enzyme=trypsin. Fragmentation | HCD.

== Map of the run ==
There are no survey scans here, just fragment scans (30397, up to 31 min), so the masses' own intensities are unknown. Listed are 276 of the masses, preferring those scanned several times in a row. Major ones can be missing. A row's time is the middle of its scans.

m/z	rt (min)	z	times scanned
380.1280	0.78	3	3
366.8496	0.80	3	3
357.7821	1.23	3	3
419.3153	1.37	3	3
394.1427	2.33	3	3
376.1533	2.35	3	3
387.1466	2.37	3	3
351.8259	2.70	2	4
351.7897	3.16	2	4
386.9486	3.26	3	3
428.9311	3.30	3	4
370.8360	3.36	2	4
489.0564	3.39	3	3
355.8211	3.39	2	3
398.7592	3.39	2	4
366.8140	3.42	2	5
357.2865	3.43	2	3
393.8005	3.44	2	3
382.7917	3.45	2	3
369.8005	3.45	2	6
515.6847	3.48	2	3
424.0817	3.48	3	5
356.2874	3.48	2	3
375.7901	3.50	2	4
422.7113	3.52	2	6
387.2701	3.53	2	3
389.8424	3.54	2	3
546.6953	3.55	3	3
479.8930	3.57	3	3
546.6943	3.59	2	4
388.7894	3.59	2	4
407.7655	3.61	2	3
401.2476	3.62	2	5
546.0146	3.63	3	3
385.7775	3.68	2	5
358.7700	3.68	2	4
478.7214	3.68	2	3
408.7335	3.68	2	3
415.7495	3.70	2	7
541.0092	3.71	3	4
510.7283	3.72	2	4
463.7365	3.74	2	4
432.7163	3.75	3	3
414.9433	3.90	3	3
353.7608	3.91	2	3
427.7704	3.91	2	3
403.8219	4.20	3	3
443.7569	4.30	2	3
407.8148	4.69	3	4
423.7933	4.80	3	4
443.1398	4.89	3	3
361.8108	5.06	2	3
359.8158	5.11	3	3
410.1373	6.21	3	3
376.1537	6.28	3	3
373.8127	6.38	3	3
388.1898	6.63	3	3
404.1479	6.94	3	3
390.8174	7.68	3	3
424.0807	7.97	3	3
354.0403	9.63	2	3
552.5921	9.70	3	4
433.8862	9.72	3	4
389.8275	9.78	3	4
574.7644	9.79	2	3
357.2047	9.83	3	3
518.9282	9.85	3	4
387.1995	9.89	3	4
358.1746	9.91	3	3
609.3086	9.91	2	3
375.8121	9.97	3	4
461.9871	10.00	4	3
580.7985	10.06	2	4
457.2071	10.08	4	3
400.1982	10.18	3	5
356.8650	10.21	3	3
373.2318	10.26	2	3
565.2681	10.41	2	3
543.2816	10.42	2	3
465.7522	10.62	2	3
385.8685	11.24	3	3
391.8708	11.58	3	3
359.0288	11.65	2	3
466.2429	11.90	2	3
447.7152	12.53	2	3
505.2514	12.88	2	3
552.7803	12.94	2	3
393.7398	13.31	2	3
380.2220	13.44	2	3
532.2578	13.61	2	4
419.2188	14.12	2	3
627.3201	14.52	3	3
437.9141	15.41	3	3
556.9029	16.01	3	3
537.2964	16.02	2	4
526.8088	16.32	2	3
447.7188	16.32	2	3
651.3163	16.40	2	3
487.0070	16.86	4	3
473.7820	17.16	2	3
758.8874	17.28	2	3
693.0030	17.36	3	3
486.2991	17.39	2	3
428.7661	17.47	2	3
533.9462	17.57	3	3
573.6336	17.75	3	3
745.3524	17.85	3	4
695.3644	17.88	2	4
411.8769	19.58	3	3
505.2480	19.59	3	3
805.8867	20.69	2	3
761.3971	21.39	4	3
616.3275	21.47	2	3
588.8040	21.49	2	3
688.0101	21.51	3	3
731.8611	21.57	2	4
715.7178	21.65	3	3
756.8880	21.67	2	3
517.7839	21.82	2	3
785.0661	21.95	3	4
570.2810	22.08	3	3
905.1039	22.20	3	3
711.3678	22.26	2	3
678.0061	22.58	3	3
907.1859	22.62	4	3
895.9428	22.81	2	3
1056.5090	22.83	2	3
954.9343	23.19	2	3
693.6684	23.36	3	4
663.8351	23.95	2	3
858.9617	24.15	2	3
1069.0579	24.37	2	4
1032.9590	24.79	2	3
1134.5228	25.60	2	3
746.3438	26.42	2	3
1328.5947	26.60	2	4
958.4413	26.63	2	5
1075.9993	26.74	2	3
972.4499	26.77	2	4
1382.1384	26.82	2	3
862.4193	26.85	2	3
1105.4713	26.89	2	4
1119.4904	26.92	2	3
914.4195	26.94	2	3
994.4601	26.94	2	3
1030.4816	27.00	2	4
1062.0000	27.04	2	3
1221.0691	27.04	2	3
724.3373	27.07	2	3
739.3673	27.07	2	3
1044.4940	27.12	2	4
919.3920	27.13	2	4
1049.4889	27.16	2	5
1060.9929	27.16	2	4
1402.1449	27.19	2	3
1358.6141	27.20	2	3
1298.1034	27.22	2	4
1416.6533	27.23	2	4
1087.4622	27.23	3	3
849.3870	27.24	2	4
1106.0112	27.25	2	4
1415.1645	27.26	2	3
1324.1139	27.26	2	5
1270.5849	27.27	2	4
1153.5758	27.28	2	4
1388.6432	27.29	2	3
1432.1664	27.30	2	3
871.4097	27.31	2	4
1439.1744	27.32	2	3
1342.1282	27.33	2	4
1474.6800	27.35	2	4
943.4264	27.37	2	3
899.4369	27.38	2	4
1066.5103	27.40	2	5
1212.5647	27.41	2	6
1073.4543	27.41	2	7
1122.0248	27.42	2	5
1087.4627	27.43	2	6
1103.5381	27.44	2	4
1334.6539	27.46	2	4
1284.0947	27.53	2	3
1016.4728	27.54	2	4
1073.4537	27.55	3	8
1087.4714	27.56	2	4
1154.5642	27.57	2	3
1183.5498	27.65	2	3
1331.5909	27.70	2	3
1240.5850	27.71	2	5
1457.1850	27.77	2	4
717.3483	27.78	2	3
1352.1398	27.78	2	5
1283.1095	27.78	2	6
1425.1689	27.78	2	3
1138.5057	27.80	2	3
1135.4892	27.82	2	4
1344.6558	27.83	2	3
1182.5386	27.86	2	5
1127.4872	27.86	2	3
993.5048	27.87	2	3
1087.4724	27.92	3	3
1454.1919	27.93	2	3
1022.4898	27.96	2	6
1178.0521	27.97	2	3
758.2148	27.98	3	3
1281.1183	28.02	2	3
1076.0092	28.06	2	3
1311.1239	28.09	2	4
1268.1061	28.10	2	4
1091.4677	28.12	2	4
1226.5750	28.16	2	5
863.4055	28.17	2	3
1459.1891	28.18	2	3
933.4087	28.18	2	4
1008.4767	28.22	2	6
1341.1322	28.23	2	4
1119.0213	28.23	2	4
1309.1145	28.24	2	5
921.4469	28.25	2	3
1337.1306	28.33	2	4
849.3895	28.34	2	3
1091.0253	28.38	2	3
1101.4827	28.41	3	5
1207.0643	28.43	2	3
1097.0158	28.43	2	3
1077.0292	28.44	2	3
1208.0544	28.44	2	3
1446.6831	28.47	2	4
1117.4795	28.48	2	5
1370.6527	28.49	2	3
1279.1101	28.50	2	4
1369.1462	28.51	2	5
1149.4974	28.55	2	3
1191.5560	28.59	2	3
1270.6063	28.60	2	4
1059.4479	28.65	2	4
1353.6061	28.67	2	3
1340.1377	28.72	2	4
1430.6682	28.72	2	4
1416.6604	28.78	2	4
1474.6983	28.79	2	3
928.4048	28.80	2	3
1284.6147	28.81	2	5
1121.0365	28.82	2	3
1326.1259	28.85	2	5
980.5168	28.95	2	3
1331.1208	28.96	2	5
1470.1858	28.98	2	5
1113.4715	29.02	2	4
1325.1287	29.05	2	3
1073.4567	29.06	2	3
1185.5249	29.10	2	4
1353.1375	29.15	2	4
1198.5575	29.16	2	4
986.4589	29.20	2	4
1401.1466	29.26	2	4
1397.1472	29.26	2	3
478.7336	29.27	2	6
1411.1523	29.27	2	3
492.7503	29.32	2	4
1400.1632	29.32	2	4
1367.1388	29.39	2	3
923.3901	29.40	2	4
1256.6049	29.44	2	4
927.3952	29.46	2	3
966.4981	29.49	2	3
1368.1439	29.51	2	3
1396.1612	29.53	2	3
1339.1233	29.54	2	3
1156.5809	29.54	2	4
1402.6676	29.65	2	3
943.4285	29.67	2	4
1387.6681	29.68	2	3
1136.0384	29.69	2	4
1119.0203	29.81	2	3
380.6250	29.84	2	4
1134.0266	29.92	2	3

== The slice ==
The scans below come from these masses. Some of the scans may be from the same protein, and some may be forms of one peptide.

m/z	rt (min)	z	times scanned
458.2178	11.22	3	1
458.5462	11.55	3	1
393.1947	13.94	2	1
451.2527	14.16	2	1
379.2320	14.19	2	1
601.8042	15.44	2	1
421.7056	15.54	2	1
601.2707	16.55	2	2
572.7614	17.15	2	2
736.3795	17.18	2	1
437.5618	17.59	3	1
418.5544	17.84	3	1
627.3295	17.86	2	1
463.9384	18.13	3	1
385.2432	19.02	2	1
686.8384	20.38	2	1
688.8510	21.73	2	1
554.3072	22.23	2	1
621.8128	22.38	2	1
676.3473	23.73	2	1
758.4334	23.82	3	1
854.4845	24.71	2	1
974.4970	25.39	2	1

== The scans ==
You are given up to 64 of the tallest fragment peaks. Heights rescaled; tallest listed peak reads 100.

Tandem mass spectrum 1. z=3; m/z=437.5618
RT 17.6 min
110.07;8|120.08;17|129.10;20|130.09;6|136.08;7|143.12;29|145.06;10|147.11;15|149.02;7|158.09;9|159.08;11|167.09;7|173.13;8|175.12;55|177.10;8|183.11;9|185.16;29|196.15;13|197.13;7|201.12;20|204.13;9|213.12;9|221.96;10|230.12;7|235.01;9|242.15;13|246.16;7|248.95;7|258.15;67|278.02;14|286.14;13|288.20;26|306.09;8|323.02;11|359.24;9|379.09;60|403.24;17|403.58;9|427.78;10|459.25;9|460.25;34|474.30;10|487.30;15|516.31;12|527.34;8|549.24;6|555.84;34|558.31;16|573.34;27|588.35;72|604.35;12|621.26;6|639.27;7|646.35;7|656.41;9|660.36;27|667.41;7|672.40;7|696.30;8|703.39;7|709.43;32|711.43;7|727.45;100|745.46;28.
Peaks accounted for: 175.12: y1, 288.20: y2, 460.25: y3, 573.34: y4, 672.40: y5, 639.27: b6, 158.09: y1-NH3, 621.26: b6-H2O, 159.08: a2, 110.07: H immonium
Top hit: EGHSVEVID[Carbamidomethyl]LR
P(correct): 90%

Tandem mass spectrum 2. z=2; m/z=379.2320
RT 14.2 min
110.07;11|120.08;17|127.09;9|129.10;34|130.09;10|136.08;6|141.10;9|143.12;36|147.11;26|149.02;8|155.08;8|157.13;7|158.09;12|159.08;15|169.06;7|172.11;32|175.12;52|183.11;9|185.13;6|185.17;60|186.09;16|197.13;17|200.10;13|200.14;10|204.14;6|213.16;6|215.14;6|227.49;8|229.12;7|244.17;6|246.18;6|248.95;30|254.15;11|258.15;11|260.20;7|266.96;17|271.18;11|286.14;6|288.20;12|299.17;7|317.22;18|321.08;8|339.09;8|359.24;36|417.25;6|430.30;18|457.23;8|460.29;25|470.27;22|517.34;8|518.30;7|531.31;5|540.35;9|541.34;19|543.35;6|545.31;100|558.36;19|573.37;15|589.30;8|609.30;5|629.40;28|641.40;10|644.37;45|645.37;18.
Peaks accounted for: 147.11: y1, 260.20: y2, 317.22: y3, 430.30: y4, 558.36: y5, 629.40: y6, 200.10: b2, 129.10: y1-H2O, 130.09: y1-NH3, 541.34: y5-NH3, 172.11: a2
Top hit: [Carbamidomethyl]-AAQLGLK
P(correct): 85%

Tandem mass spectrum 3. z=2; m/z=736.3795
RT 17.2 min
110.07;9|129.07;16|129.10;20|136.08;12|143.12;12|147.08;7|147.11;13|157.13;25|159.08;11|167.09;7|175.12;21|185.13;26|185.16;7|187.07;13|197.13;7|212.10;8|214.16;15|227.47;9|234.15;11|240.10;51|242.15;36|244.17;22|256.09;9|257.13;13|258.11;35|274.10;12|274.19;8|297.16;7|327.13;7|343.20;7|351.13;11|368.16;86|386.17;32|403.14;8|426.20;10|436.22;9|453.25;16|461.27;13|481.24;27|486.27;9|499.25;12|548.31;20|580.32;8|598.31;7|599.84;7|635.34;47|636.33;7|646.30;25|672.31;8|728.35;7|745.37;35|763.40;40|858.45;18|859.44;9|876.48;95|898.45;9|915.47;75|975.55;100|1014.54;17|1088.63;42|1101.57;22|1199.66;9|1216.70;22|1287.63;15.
Peaks accounted for: 147.11: y1, 244.17: y2, 486.27: y4, 646.30: y5, 745.37: y6, 858.45: y7, 915.47: y8, 1014.54: y9, 1101.57: y10, 1287.63: y12, 185.13: b2, 242.15: b3, 129.10: y1-H2O, 898.45: y8-NH3, 157.13: a2, 214.16: a3, 240.10: internal-AGE-H2O, 256.09: internal-GES-H2O, 258.11: internal-AGE, 274.10: internal-GES, 403.14: internal-C[Carbamidomethyl]NQ
Top hit: IAGESVGLVC[Carbamidomethyl]NQPK
P(correct): 99%

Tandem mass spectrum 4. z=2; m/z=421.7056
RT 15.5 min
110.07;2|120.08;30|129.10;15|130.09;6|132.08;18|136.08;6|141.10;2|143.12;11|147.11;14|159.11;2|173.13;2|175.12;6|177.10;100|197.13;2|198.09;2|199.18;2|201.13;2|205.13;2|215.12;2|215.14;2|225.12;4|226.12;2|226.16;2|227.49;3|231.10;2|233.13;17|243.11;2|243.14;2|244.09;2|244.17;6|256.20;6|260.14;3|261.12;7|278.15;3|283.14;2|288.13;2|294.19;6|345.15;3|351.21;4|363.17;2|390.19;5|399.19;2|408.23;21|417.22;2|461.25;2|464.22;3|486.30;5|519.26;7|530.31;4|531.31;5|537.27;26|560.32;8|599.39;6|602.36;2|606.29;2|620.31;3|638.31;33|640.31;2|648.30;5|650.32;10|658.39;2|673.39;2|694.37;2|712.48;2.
Peaks accounted for: 147.11: y1, 294.19: y2, 351.21: y3, 408.23: y4, 537.27: y5, 638.31: y6, 129.10: y1-H2O, 130.09: y1-NH3, 519.26: y5-H2O, 620.31: y6-H2O, 288.13: b2-H2O, 177.10: a1, 278.15: a2, 231.10: internal-TE, 244.09: internal-EGG, 120.08: F immonium
Top hit: [Carbamidomethyl]-FTEGGFK
P(correct): 85%

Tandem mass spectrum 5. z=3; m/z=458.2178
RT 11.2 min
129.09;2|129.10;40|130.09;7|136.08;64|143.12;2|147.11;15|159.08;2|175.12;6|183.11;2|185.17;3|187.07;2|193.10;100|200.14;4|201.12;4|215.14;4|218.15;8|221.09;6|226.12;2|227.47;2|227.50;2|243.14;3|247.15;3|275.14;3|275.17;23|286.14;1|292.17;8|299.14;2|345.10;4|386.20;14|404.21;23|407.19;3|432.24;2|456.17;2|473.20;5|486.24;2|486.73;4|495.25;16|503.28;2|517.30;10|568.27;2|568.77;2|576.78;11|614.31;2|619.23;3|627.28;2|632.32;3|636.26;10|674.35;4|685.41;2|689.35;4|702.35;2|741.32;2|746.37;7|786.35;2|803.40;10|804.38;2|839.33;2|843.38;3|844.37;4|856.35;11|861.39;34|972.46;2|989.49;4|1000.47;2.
Peaks accounted for: 147.11: y1, 218.15: y2, 275.17: y3, 404.21: y4, 517.30: y5, 632.32: y6, 746.37: y7, 861.39: y8, 989.49: y9, 495.25: y9^2, 576.78: y10^2, 221.09: b2, 627.28: b5, 741.32: b6, 856.35: b7, 129.10: y1-H2O, 130.09: y1-NH3, 200.14: y2-H2O, 201.12: y2-NH3, 386.20: y4-H2O, 614.31: y6-H2O, 843.38: y8-H2O, 844.37: y8-NH3, 972.46: y9-NH3, 486.24: y9-H2O^2, 486.73: y9-NH3^2, 568.27: y10-NH3^2, 839.33: b7-NH3, 193.10: a2, 159.08: internal-EG-CO, 187.07: internal-EG, 215.14: internal-IE-CO, 243.14: internal-IE, 292.17: internal-YK, 345.10: internal-DND, 407.19: internal-YKD, 473.20: internal-KDND, 136.08: Y immonium, 568.77: y10-NH3^2 isotope
Top hit: GYYKDNDIEGAK
P(correct): 99%

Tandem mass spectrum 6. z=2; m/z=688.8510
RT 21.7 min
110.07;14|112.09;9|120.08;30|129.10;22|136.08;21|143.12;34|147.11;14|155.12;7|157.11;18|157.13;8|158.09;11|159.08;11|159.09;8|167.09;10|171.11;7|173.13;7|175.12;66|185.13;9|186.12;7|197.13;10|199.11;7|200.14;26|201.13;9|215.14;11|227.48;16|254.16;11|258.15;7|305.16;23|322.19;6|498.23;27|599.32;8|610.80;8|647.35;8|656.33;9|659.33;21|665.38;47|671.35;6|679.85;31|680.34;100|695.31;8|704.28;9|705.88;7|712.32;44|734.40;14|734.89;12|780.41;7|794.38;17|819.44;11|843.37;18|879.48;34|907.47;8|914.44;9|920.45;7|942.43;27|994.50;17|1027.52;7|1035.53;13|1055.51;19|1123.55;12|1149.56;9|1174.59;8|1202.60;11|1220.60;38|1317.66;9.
Peaks accounted for: 175.12: y1, 322.19: y2, 665.38: y5, 780.41: y6, 879.48: y7, 994.50: y8, 1123.55: y9, 1220.60: y10, 610.80: y10^2, 254.16: b2, 498.23: b4, 712.32: b6, 843.37: b7, 942.43: b8, 1055.51: b9, 1202.60: b10, 157.11: y1-H2O, 158.09: y1-NH3, 305.16: y2-NH3, 695.31: b6-NH3, 914.44: a8, 1027.52: a9, 1174.59: a10, 679.85: parent-H2O^2, 680.34: parent-NH3^2, 112.09: R-NH3 immonium, 120.08: F immonium
Top hit: RPEDVDMVIFR
P(correct): 99%

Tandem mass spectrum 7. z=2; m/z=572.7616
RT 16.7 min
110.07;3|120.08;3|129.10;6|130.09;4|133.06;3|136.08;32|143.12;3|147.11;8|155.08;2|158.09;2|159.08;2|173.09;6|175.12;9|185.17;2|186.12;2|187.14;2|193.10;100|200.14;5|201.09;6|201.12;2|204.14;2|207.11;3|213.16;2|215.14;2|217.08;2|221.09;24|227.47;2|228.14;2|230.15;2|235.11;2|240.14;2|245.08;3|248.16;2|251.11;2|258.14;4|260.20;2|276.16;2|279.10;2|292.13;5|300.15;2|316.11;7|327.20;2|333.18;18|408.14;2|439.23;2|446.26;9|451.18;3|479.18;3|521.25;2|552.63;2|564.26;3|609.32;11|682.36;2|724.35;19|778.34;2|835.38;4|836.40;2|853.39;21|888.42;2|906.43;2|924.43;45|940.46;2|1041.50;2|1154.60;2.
Peaks accounted for: 147.11: y1, 276.16: y2, 333.18: y3, 446.26: y4, 609.32: y5, 724.35: y6, 853.39: y7, 924.43: y8, 221.09: b2, 292.13: b3, 129.10: y1-H2O, 130.09: y1-NH3, 258.14: y2-H2O, 835.38: y7-H2O, 906.43: y8-H2O, 193.10: a2, 173.09: internal-AE-CO, 201.09: internal-AE, 207.11: internal-YA-CO, 217.08: internal-ED-CO, 235.11: internal-YA, 245.08: internal-ED, 251.11: internal-DY-CO, 279.10: internal-DY, 300.15: internal-LGE, 316.11: internal-AED, 408.14: internal-EDY, 479.18: internal-YAED, 136.08: Y immonium
Top hit: GYAEDYLGEK
P(correct): 99%

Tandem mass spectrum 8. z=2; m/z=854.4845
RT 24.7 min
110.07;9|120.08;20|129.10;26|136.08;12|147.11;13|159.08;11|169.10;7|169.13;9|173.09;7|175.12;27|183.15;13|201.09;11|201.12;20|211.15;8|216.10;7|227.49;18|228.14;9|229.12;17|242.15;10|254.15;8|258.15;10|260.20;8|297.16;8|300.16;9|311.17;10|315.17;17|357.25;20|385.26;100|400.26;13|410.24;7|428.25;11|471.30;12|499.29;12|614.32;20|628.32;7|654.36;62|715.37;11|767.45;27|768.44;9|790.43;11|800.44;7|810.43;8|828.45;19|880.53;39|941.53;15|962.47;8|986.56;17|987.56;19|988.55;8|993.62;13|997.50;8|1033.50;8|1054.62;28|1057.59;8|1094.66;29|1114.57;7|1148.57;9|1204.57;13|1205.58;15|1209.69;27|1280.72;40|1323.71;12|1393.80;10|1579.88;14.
Peaks accounted for: 175.12: y1, 385.26: y3, 654.36: y6, 767.45: y7, 880.53: y8, 993.62: y9, 1094.66: y10, 1209.69: y11, 1280.72: y12, 1393.80: y13, 1579.88: y15, 790.43: y15^2, 315.17: b3, 428.25: b4, 499.29: b5, 614.32: b6, 715.37: b7, 828.45: b8, 941.53: b9, 1054.62: b10, 1323.71: b13, 169.10: b2-NH3, 297.16: b3-H2O, 410.24: b4-H2O, 810.43: b8-H2O, 400.26: a4, 183.15: internal-LP-CO, 211.15: internal-LP, 300.16: internal-GEI
Top hit: KGEIADTILLPGDPLR
P(correct): 99%

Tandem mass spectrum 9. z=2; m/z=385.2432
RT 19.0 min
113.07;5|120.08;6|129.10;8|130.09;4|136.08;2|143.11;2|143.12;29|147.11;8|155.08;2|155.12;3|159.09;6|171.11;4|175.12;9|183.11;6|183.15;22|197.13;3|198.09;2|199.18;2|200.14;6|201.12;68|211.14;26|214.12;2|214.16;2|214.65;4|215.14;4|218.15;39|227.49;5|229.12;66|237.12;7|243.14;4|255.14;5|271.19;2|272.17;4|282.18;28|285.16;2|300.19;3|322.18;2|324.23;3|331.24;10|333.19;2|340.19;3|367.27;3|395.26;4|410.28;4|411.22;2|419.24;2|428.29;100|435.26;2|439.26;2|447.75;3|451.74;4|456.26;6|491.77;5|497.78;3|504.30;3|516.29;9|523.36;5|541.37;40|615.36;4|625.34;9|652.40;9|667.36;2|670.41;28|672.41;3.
Peaks accounted for: 147.11: y1, 218.15: y2, 331.24: y3, 428.29: y4, 214.65: y4^2, 541.37: y5, 271.19: y5^2, 670.41: y6, 229.12: b2, 439.26: b4, 129.10: y1-H2O, 130.09: y1-NH3, 200.14: y2-H2O, 410.28: y4-H2O, 652.40: y6-H2O, 201.12: a2, 183.15: internal-IP-CO, 211.14: internal-IP, 282.18: internal-PLA, 322.18: internal-EIP-H2O, 324.23: internal-IPL, 340.19: internal-EIP, 395.26: internal-IPLA
Top hit: VEIPLAK
P(correct): 99%

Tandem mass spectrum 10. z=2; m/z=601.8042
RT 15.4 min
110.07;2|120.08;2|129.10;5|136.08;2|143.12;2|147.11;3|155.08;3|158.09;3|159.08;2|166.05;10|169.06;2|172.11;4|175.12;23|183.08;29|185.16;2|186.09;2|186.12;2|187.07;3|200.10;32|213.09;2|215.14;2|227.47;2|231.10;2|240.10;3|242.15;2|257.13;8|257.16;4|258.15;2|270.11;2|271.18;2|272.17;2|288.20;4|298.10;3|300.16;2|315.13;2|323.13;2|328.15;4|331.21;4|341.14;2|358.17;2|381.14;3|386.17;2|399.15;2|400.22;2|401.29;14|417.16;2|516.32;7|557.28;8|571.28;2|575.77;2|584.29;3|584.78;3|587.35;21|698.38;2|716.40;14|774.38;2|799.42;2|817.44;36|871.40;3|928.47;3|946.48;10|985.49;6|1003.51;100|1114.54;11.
Peaks accounted for: 175.12: y1, 288.20: y2, 401.29: y3, 516.32: y4, 587.35: y5, 716.40: y6, 817.44: y7, 946.48: y8, 1003.51: y9, 200.10: b2, 257.13: b3, 386.17: b4, 158.09: y1-NH3, 271.18: y2-NH3, 698.38: y6-H2O, 928.47: y8-H2O, 985.49: y9-H2O, 1114.54: y10-NH3, 557.28: y10-H2O^2, 183.08: b2-NH3, 240.10: b3-NH3, 172.11: a2, 358.17: a4, 159.08: internal-GE-CO, 169.06: internal-GE-H2O, 186.09: internal-QG, 187.07: internal-GE, 213.09: internal-ET-H2O, 231.10: internal-ET, 300.16: internal-ADI, 315.13: internal-QGE, 417.16: internal-GETE
Top hit: AQGETEADIIR
P(correct): 99%

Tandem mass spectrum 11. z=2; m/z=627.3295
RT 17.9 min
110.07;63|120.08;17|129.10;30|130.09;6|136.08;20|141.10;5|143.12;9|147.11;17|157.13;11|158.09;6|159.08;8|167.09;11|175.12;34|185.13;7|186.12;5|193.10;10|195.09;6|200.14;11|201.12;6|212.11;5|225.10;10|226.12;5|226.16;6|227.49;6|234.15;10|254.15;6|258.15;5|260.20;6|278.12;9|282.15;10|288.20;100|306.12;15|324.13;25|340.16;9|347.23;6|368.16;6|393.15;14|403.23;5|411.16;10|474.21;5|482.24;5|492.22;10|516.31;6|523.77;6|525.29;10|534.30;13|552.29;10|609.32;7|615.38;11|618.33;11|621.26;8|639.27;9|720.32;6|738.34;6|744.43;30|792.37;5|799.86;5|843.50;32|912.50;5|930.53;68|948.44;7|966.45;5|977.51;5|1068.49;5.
Compared with scan 1, this peptide measures about 57.02 Da lighter. Recurring here: that scan's b6, y1 and y2. Shifted by that mass: scan 1's y3 to 403.23, y4 to 516.31, y5 to 615.38.
Peaks accounted for: 175.12: y1, 288.20: y2, 403.23: y3, 516.31: y4, 615.38: y5, 744.43: y6, 843.50: y7, 930.53: y8, 534.30: y9^2, 324.13: b3, 411.16: b4, 639.27: b6, 738.34: b7, 966.45: b9, 158.09: y1-NH3, 525.29: y9-H2O^2, 306.12: b3-H2O, 393.15: b4-H2O, 492.22: b5-H2O, 621.26: b6-H2O, 948.44: b9-H2O, 159.08: a2, 618.33: parent-H2O^2, 167.09: internal-GH-CO, 195.09: internal-GH, 225.10: internal-HS, 110.07: H immonium
Top hit: EGHSVEVIDLR
P(correct): 99%

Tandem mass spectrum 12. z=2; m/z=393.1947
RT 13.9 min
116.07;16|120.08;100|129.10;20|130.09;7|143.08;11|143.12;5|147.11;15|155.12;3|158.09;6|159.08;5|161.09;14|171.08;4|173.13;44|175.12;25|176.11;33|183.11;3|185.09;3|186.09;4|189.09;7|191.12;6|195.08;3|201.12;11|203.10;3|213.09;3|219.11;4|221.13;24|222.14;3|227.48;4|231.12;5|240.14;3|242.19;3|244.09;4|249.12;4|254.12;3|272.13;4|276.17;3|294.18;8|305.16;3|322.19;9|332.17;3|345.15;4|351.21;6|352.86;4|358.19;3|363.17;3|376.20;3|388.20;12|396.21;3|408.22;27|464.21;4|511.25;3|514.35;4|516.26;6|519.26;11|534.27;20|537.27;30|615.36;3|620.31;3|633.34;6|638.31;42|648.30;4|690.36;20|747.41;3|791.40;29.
Relative to scan 4, this peptide measures about 57.02 Da lighter. The peaks in common include scan 4's y1, y2, y3, y4, y5 and y6.
Peaks accounted for: 147.11: y1, 294.18: y2, 351.21: y3, 408.22: y4, 537.27: y5, 638.31: y6, 249.12: b2, 129.10: y1-H2O, 130.09: y1-NH3, 276.17: y2-H2O, 519.26: y5-H2O, 620.31: y6-H2O, 221.13: a2, 244.09: internal-EGG, 120.08: F immonium
Top hit: FTEGGFK
P(correct): 99%

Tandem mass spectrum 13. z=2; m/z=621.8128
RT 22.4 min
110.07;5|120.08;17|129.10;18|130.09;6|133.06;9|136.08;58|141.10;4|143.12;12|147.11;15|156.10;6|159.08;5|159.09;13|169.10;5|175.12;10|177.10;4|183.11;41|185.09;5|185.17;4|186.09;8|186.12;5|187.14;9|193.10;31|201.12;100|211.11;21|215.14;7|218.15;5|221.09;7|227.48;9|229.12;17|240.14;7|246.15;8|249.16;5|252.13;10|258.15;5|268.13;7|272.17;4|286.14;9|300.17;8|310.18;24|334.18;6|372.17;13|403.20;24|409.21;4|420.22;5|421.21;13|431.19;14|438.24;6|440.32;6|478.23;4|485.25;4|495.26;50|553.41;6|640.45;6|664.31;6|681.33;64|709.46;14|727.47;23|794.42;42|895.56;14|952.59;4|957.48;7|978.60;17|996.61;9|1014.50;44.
Peaks accounted for: 147.11: y1, 310.18: y2, 438.24: y3, 495.26: y4, 681.33: y5, 794.42: y6, 957.48: y7, 1014.50: y8, 229.12: b2, 286.14: b3, 129.10: y1-H2O, 130.09: y1-NH3, 420.22: y3-H2O, 421.21: y3-NH3, 478.23: y4-NH3, 664.31: y5-NH3, 211.11: b2-H2O, 268.13: b3-H2O, 431.19: b4-H2O, 201.12: a2, 258.15: a3, 186.09: internal-GQ, 193.10: internal-GY-CO, 221.09: internal-GY, 272.17: internal-LW-CO, 300.17: internal-LW, 334.18: internal-GYL, 372.17: internal-WGQ, 485.25: internal-LWGQ, 136.08: Y immonium, 159.09: W immonium
Top hit: EVGYLWGQYK
P(correct): 99%

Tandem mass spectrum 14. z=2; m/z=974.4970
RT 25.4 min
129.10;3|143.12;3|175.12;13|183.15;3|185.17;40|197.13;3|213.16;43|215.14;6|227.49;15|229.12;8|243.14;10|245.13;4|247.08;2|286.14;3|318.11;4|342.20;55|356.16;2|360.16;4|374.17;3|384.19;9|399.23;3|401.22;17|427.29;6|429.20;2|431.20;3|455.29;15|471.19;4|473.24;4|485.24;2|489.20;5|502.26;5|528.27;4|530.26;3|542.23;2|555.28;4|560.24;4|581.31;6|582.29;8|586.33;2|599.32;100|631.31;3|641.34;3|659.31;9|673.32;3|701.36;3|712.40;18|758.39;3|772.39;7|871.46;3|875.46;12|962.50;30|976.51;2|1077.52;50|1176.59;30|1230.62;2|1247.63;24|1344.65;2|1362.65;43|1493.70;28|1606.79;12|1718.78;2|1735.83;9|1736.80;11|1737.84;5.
Peaks accounted for: 175.12: y1, 401.22: y3, 502.26: y4, 599.32: y5, 712.40: y6, 875.46: y7, 962.50: y8, 1077.52: y9, 1176.59: y10, 1247.63: y11, 1362.65: y12, 1493.70: y13, 1606.79: y14, 1735.83: y15, 213.16: b2, 342.20: b3, 455.29: b4, 586.33: b5, 701.36: b6, 772.39: b7, 871.46: b8, 384.19: y3-NH3, 485.24: y4-NH3, 581.31: y5-H2O, 582.29: y5-NH3, 473.24: y8-NH3^2, 530.26: y9-H2O^2, 1344.65: y12-H2O, 673.32: y12-NH3^2, 1718.78: y15-NH3, 185.17: a2, 427.29: a4, 215.14: internal-EL-CO, 229.12: internal-VE, 243.14: internal-EL, 245.13: internal-LM, 247.08: internal-MD, 286.14: internal-DAV, 318.11: internal-MDA, 356.16: internal-ELM-H2O, 360.16: internal-LMD, 374.17: internal-ELM, 431.20: internal-LMDA, 489.20: internal-ELMD
Top hit: IVELMDAVDSYIPTPER
P(correct): 99%

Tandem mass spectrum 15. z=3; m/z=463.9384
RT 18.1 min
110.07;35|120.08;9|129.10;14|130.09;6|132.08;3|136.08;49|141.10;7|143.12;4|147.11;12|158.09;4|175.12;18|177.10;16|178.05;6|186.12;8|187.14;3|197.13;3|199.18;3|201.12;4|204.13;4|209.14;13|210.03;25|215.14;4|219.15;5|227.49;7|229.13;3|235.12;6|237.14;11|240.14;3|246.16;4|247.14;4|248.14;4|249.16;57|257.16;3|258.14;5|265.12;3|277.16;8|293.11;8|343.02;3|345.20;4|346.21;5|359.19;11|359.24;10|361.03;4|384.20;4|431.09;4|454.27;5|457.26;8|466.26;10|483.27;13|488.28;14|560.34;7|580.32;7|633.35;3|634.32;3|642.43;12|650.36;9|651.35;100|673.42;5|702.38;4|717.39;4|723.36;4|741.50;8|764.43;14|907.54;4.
Peaks accounted for: 147.11: y1, 346.21: y3, 560.34: y5, 673.42: y6, 907.54: y8, 454.27: y8^2, 237.14: b2, 384.20: b3, 483.27: b4, 580.32: b5, 717.39: b6, 359.19: b6^2, 466.26: b8^2, 129.10: y1-H2O, 130.09: y1-NH3, 257.16: y2-H2O, 258.14: y2-NH3, 457.26: b8-H2O^2, 209.14: a2, 110.07: H immonium, 120.08: F immonium
Top hit: HVFVPHITIAQK
P(correct): 99%

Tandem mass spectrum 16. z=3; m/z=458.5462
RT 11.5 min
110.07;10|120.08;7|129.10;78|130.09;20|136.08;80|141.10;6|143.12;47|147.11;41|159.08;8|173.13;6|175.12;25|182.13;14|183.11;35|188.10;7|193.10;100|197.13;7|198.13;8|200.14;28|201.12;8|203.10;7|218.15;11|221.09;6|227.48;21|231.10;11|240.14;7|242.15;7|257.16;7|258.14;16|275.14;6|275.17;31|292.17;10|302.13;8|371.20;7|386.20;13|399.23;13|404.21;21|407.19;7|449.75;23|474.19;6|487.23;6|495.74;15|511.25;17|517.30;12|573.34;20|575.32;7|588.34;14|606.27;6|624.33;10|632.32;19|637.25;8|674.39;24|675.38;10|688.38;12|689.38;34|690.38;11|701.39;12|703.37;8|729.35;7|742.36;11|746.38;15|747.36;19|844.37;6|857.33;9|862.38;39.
Relative to scan 5, the neutral mass is about 0.99 Da heavier. The peaks in common include scan 5's b2, y1, y2, y3, y4, y5 and y6. Moved by the same mass, divided by the ion's charge: scan 5's b7 to 857.33, y7 to 747.36, y8 to 862.38, y9^2 to 495.74.
Peaks accounted for: 147.11: y1, 218.15: y2, 275.17: y3, 404.21: y4, 517.30: y5, 632.32: y6, 747.36: y7, 862.38: y8, 495.74: y9^2, 221.09: b2, 857.33: b7, 129.10: y1-H2O, 130.09: y1-NH3, 200.14: y2-H2O, 201.12: y2-NH3, 257.16: y3-H2O, 258.14: y3-NH3, 386.20: y4-H2O, 729.35: y7-H2O, 844.37: y8-H2O, 487.23: y9-NH3^2, 193.10: a2, 292.17: internal-YK, 407.19: internal-YKD, 136.08: Y immonium
Top hit: GYYKDN[Deamidated]DIEGAK
P(correct): 98%

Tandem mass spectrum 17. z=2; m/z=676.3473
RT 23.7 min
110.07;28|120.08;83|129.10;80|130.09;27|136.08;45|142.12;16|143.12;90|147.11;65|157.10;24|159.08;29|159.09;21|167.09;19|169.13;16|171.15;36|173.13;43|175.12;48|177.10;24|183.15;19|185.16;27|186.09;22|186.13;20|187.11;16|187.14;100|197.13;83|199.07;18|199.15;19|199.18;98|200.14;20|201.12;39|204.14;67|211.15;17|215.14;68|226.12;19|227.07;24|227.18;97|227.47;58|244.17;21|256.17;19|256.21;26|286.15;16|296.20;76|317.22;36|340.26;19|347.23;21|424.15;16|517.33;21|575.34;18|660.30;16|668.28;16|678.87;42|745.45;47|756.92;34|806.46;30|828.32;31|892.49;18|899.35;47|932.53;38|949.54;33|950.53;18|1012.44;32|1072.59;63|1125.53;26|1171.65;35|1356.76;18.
Peaks accounted for: 147.11: y1, 668.28: y6, 828.32: y7, 899.35: y8, 1012.44: y9, 1125.53: y10, 227.18: b2, 340.26: b3, 129.10: y1-H2O, 130.09: y1-NH3, 200.14: y2-H2O, 201.12: y2-NH3, 199.18: a2, 136.08: Y immonium
Top hit: LLLLAC[Carbamidomethyl]GDDYAK
P(correct): 99%

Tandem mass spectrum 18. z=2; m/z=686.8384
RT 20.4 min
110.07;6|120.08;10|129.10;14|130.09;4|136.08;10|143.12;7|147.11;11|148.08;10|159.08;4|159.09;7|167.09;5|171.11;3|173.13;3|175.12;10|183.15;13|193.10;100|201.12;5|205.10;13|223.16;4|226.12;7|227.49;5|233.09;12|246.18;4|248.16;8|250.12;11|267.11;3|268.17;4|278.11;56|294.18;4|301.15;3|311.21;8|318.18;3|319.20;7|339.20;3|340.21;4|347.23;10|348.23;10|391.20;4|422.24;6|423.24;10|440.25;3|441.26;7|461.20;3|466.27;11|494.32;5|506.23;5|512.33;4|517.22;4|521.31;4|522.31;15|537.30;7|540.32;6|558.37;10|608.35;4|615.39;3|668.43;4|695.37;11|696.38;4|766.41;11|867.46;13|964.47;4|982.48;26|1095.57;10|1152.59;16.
Peaks accounted for: 147.11: y1, 248.16: y2, 319.20: y3, 466.27: y4, 537.30: y5, 608.35: y6, 695.37: y7, 766.41: y8, 867.46: y9, 982.48: y10, 1095.57: y11, 1152.59: y12, 278.11: b2, 391.20: b3, 506.23: b4, 129.10: y1-H2O, 130.09: y1-NH3, 964.47: y10-H2O, 193.10: a1, 250.12: a2, 143.12: internal-GI-CO, 159.08: internal-AS, 171.11: internal-GI, 301.15: internal-ASAA, 120.08: F immonium, 136.08: Y immonium
Top hit: [Carbamidomethyl]-YGIDTASAAFATK
P(correct): 85%

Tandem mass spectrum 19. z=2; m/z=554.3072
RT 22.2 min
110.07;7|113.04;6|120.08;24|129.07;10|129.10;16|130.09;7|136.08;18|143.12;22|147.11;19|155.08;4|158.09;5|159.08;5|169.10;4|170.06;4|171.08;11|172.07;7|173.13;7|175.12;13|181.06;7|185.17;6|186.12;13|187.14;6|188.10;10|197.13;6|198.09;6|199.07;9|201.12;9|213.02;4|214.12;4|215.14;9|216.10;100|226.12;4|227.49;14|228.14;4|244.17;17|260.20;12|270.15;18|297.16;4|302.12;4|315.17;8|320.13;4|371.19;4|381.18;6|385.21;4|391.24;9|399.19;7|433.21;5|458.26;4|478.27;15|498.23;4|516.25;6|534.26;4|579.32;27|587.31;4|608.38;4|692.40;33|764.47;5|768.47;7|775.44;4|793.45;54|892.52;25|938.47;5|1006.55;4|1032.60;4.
Peaks accounted for: 147.11: y1, 260.20: y2, 391.24: y3, 478.27: y4, 579.32: y5, 692.40: y6, 793.45: y7, 892.52: y8, 1006.55: y9, 216.10: b2, 315.17: b3, 129.10: y1-H2O, 130.09: y1-NH3, 775.44: y7-H2O, 198.09: b2-H2O, 199.07: b2-NH3, 297.16: b3-H2O, 399.19: b4-NH3, 188.10: a2, 173.13: internal-VT-CO, 187.14: internal-TL-CO, 197.13: internal-TL-H2O, 201.12: internal-VT, 215.14: internal-TL, 302.12: internal-TSM-H2O, 320.13: internal-TSM, 433.21: internal-LTSM
Top hit: TNVTLTSMLK
P(correct): 99%

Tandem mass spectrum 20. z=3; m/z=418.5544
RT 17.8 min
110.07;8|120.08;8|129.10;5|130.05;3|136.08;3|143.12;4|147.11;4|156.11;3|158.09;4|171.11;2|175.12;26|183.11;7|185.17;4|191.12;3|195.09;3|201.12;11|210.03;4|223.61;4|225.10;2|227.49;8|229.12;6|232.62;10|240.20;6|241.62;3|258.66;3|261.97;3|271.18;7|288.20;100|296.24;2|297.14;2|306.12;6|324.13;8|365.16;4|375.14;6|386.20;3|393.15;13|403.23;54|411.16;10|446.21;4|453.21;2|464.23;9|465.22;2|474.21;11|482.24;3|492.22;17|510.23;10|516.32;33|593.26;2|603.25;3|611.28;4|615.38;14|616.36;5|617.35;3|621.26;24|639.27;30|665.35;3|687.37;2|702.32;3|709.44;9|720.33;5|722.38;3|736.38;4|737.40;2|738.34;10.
The same neutral mass as scan 11, at another charge and at about the same time. The peaks in common include that scan's b4, b6, b7, y1, y2, y3, y4 and y5.
Peaks accounted for: 175.12: y1, 288.20: y2, 403.23: y3, 516.32: y4, 258.66: y4^2, 615.38: y5, 324.13: b3, 411.16: b4, 510.23: b5, 639.27: b6, 738.34: b7, 158.09: y1-NH3, 271.18: y2-NH3, 386.20: y3-NH3, 306.12: b3-H2O, 393.15: b4-H2O, 492.22: b5-H2O, 621.26: b6-H2O, 720.33: b7-H2O, 482.24: a5, 611.28: a6, 195.09: internal-GH, 201.12: internal-VE-CO, 225.10: internal-HS, 229.12: internal-VE, 453.21: internal-HSVE, 110.07: H immonium
Top hit: EGHSVEVIDLR
P(correct): 99%

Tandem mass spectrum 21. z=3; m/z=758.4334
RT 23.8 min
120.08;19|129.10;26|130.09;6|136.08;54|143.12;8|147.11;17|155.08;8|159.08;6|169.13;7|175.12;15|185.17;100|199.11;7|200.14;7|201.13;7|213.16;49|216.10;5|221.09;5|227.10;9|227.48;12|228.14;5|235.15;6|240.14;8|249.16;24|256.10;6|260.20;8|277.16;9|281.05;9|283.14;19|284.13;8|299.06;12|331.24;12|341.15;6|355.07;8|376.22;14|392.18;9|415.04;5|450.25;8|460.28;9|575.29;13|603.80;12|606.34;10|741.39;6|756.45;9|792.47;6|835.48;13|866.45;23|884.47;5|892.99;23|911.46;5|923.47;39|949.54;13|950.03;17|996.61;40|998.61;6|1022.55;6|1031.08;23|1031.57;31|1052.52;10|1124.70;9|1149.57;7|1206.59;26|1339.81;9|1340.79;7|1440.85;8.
Peaks accounted for: 147.11: y1, 260.20: y2, 331.24: y3, 460.28: y4, 996.61: y9, 1124.70: y10, 1339.81: y12, 1440.85: y13, 756.45: y14^2, 835.48: y16^2, 892.99: y17^2, 949.54: y18^2, 1031.08: y19^2, 213.16: b2, 376.22: b3, 1149.57: b11, 129.10: y1-H2O, 130.09: y1-NH3, 1022.55: y19-NH3^2, 185.17: a2, 159.08: internal-SA, 200.14: internal-VQ-CO, 216.10: internal-SQ, 228.14: internal-VQ, 249.16: internal-YL-CO, 277.16: internal-YL, 392.18: internal-YLD, 136.08: Y immonium, 1031.57: y19^2 isotope
Top hit: LVYLDSAATSQKPVQVIEAIK
P(correct): 99%
Likely interfering peptide: FYGPEGPYGVFAGR (2+, m/z 758.87): 175.12: y1, 450.25: y4, 606.34: y6, 866.45: y8, 923.47: y9, 1052.52: y10, 1206.59: y12

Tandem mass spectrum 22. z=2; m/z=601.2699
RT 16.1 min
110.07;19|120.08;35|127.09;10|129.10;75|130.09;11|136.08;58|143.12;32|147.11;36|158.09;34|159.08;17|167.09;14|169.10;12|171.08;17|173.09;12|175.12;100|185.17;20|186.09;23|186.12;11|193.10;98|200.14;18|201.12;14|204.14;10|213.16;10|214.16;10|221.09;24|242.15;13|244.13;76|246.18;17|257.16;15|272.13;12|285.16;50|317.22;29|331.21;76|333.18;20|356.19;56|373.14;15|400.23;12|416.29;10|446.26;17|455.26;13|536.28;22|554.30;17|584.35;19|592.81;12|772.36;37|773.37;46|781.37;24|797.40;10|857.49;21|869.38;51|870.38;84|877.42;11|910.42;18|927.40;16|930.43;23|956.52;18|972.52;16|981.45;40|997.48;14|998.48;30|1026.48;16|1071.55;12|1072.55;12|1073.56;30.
Relative to scan 7, this peptide measures about 57.02 Da heavier. Recurring here: that scan's b2, y1, y3 and y4. Shifted by that mass: that scan's y6 to 781.37, y7 to 910.42, y8 to 981.45.
Peaks accounted for: 147.11: y1, 333.18: y3, 446.26: y4, 781.37: y6, 910.42: y7, 981.45: y8, 221.09: b2, 869.38: b7, 129.10: y1-H2O, 130.09: y1-NH3, 193.10: a2, 373.14: internal-AED[Carbamidomethyl], 136.08: Y immonium
Top hit: GYAED[Carbamidomethyl]YLGEK
P(correct): 70%

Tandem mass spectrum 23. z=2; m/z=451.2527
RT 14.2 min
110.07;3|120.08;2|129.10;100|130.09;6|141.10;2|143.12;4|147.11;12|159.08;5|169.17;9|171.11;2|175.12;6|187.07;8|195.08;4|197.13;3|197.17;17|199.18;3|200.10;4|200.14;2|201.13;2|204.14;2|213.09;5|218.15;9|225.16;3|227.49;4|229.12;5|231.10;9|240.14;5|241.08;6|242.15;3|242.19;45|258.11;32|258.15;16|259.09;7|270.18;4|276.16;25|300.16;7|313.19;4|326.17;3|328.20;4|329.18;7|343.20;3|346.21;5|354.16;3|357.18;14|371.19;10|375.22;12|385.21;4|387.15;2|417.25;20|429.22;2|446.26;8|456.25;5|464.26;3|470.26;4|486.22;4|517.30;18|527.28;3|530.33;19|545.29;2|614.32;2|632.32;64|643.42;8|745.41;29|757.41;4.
Peaks accounted for: 147.11: y1, 276.16: y2, 375.22: y3, 446.26: y4, 517.30: y5, 632.32: y6, 745.41: y7, 270.18: b2, 385.21: b3, 456.25: b4, 527.28: b5, 130.09: y1-NH3, 258.15: y2-H2O, 614.32: y6-H2O, 129.10: a1, 242.19: a2, 143.12: internal-AV-CO, 159.08: internal-DA-CO, 171.11: internal-AV, 187.07: internal-DA, 201.13: internal-ID-CO, 229.12: internal-ID, 258.11: internal-DAA, 300.16: internal-IDA, 357.18: internal-DAAV, 371.19: internal-IDAA
Top hit: [Carbamidomethyl]-VIDAAVEK
P(correct): 85%

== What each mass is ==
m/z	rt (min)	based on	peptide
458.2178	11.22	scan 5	GYYKDNDIEGAK
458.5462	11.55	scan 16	GYYKDN[Deamidated]DIEGAK
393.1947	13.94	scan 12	FTEGGFK
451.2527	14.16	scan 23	[Carbamidomethyl]-VIDAAVEK
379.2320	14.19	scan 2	[Carbamidomethyl]-AAQLGLK
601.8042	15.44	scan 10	AQGETEADIIR
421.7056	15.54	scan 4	[Carbamidomethyl]-FTEGGFK
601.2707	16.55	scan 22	GYAED[Carbamidomethyl]YLGEK (uncertain)
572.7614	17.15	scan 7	GYAEDYLGEK
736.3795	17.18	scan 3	IAGESVGLVC[Carbamidomethyl]NQPK
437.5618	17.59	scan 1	EGHSVEVID[Carbamidomethyl]LR
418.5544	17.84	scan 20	EGHSVEVIDLR
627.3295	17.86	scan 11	EGHSVEVIDLR
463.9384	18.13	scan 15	HVFVPHITIAQK
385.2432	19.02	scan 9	VEIPLAK
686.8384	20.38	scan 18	[Carbamidomethyl]-YGIDTASAAFATK
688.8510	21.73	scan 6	RPEDVDMVIFR
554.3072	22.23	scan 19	TNVTLTSMLK
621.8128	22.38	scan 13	EVGYLWGQYK
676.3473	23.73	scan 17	LLLLAC[Carbamidomethyl]GDDYAK
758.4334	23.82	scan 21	LVYLDSAATSQKPVQVIEAIK
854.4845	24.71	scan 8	KGEIADTILLPGDPLR
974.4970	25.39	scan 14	IVELMDAVDSYIPTPER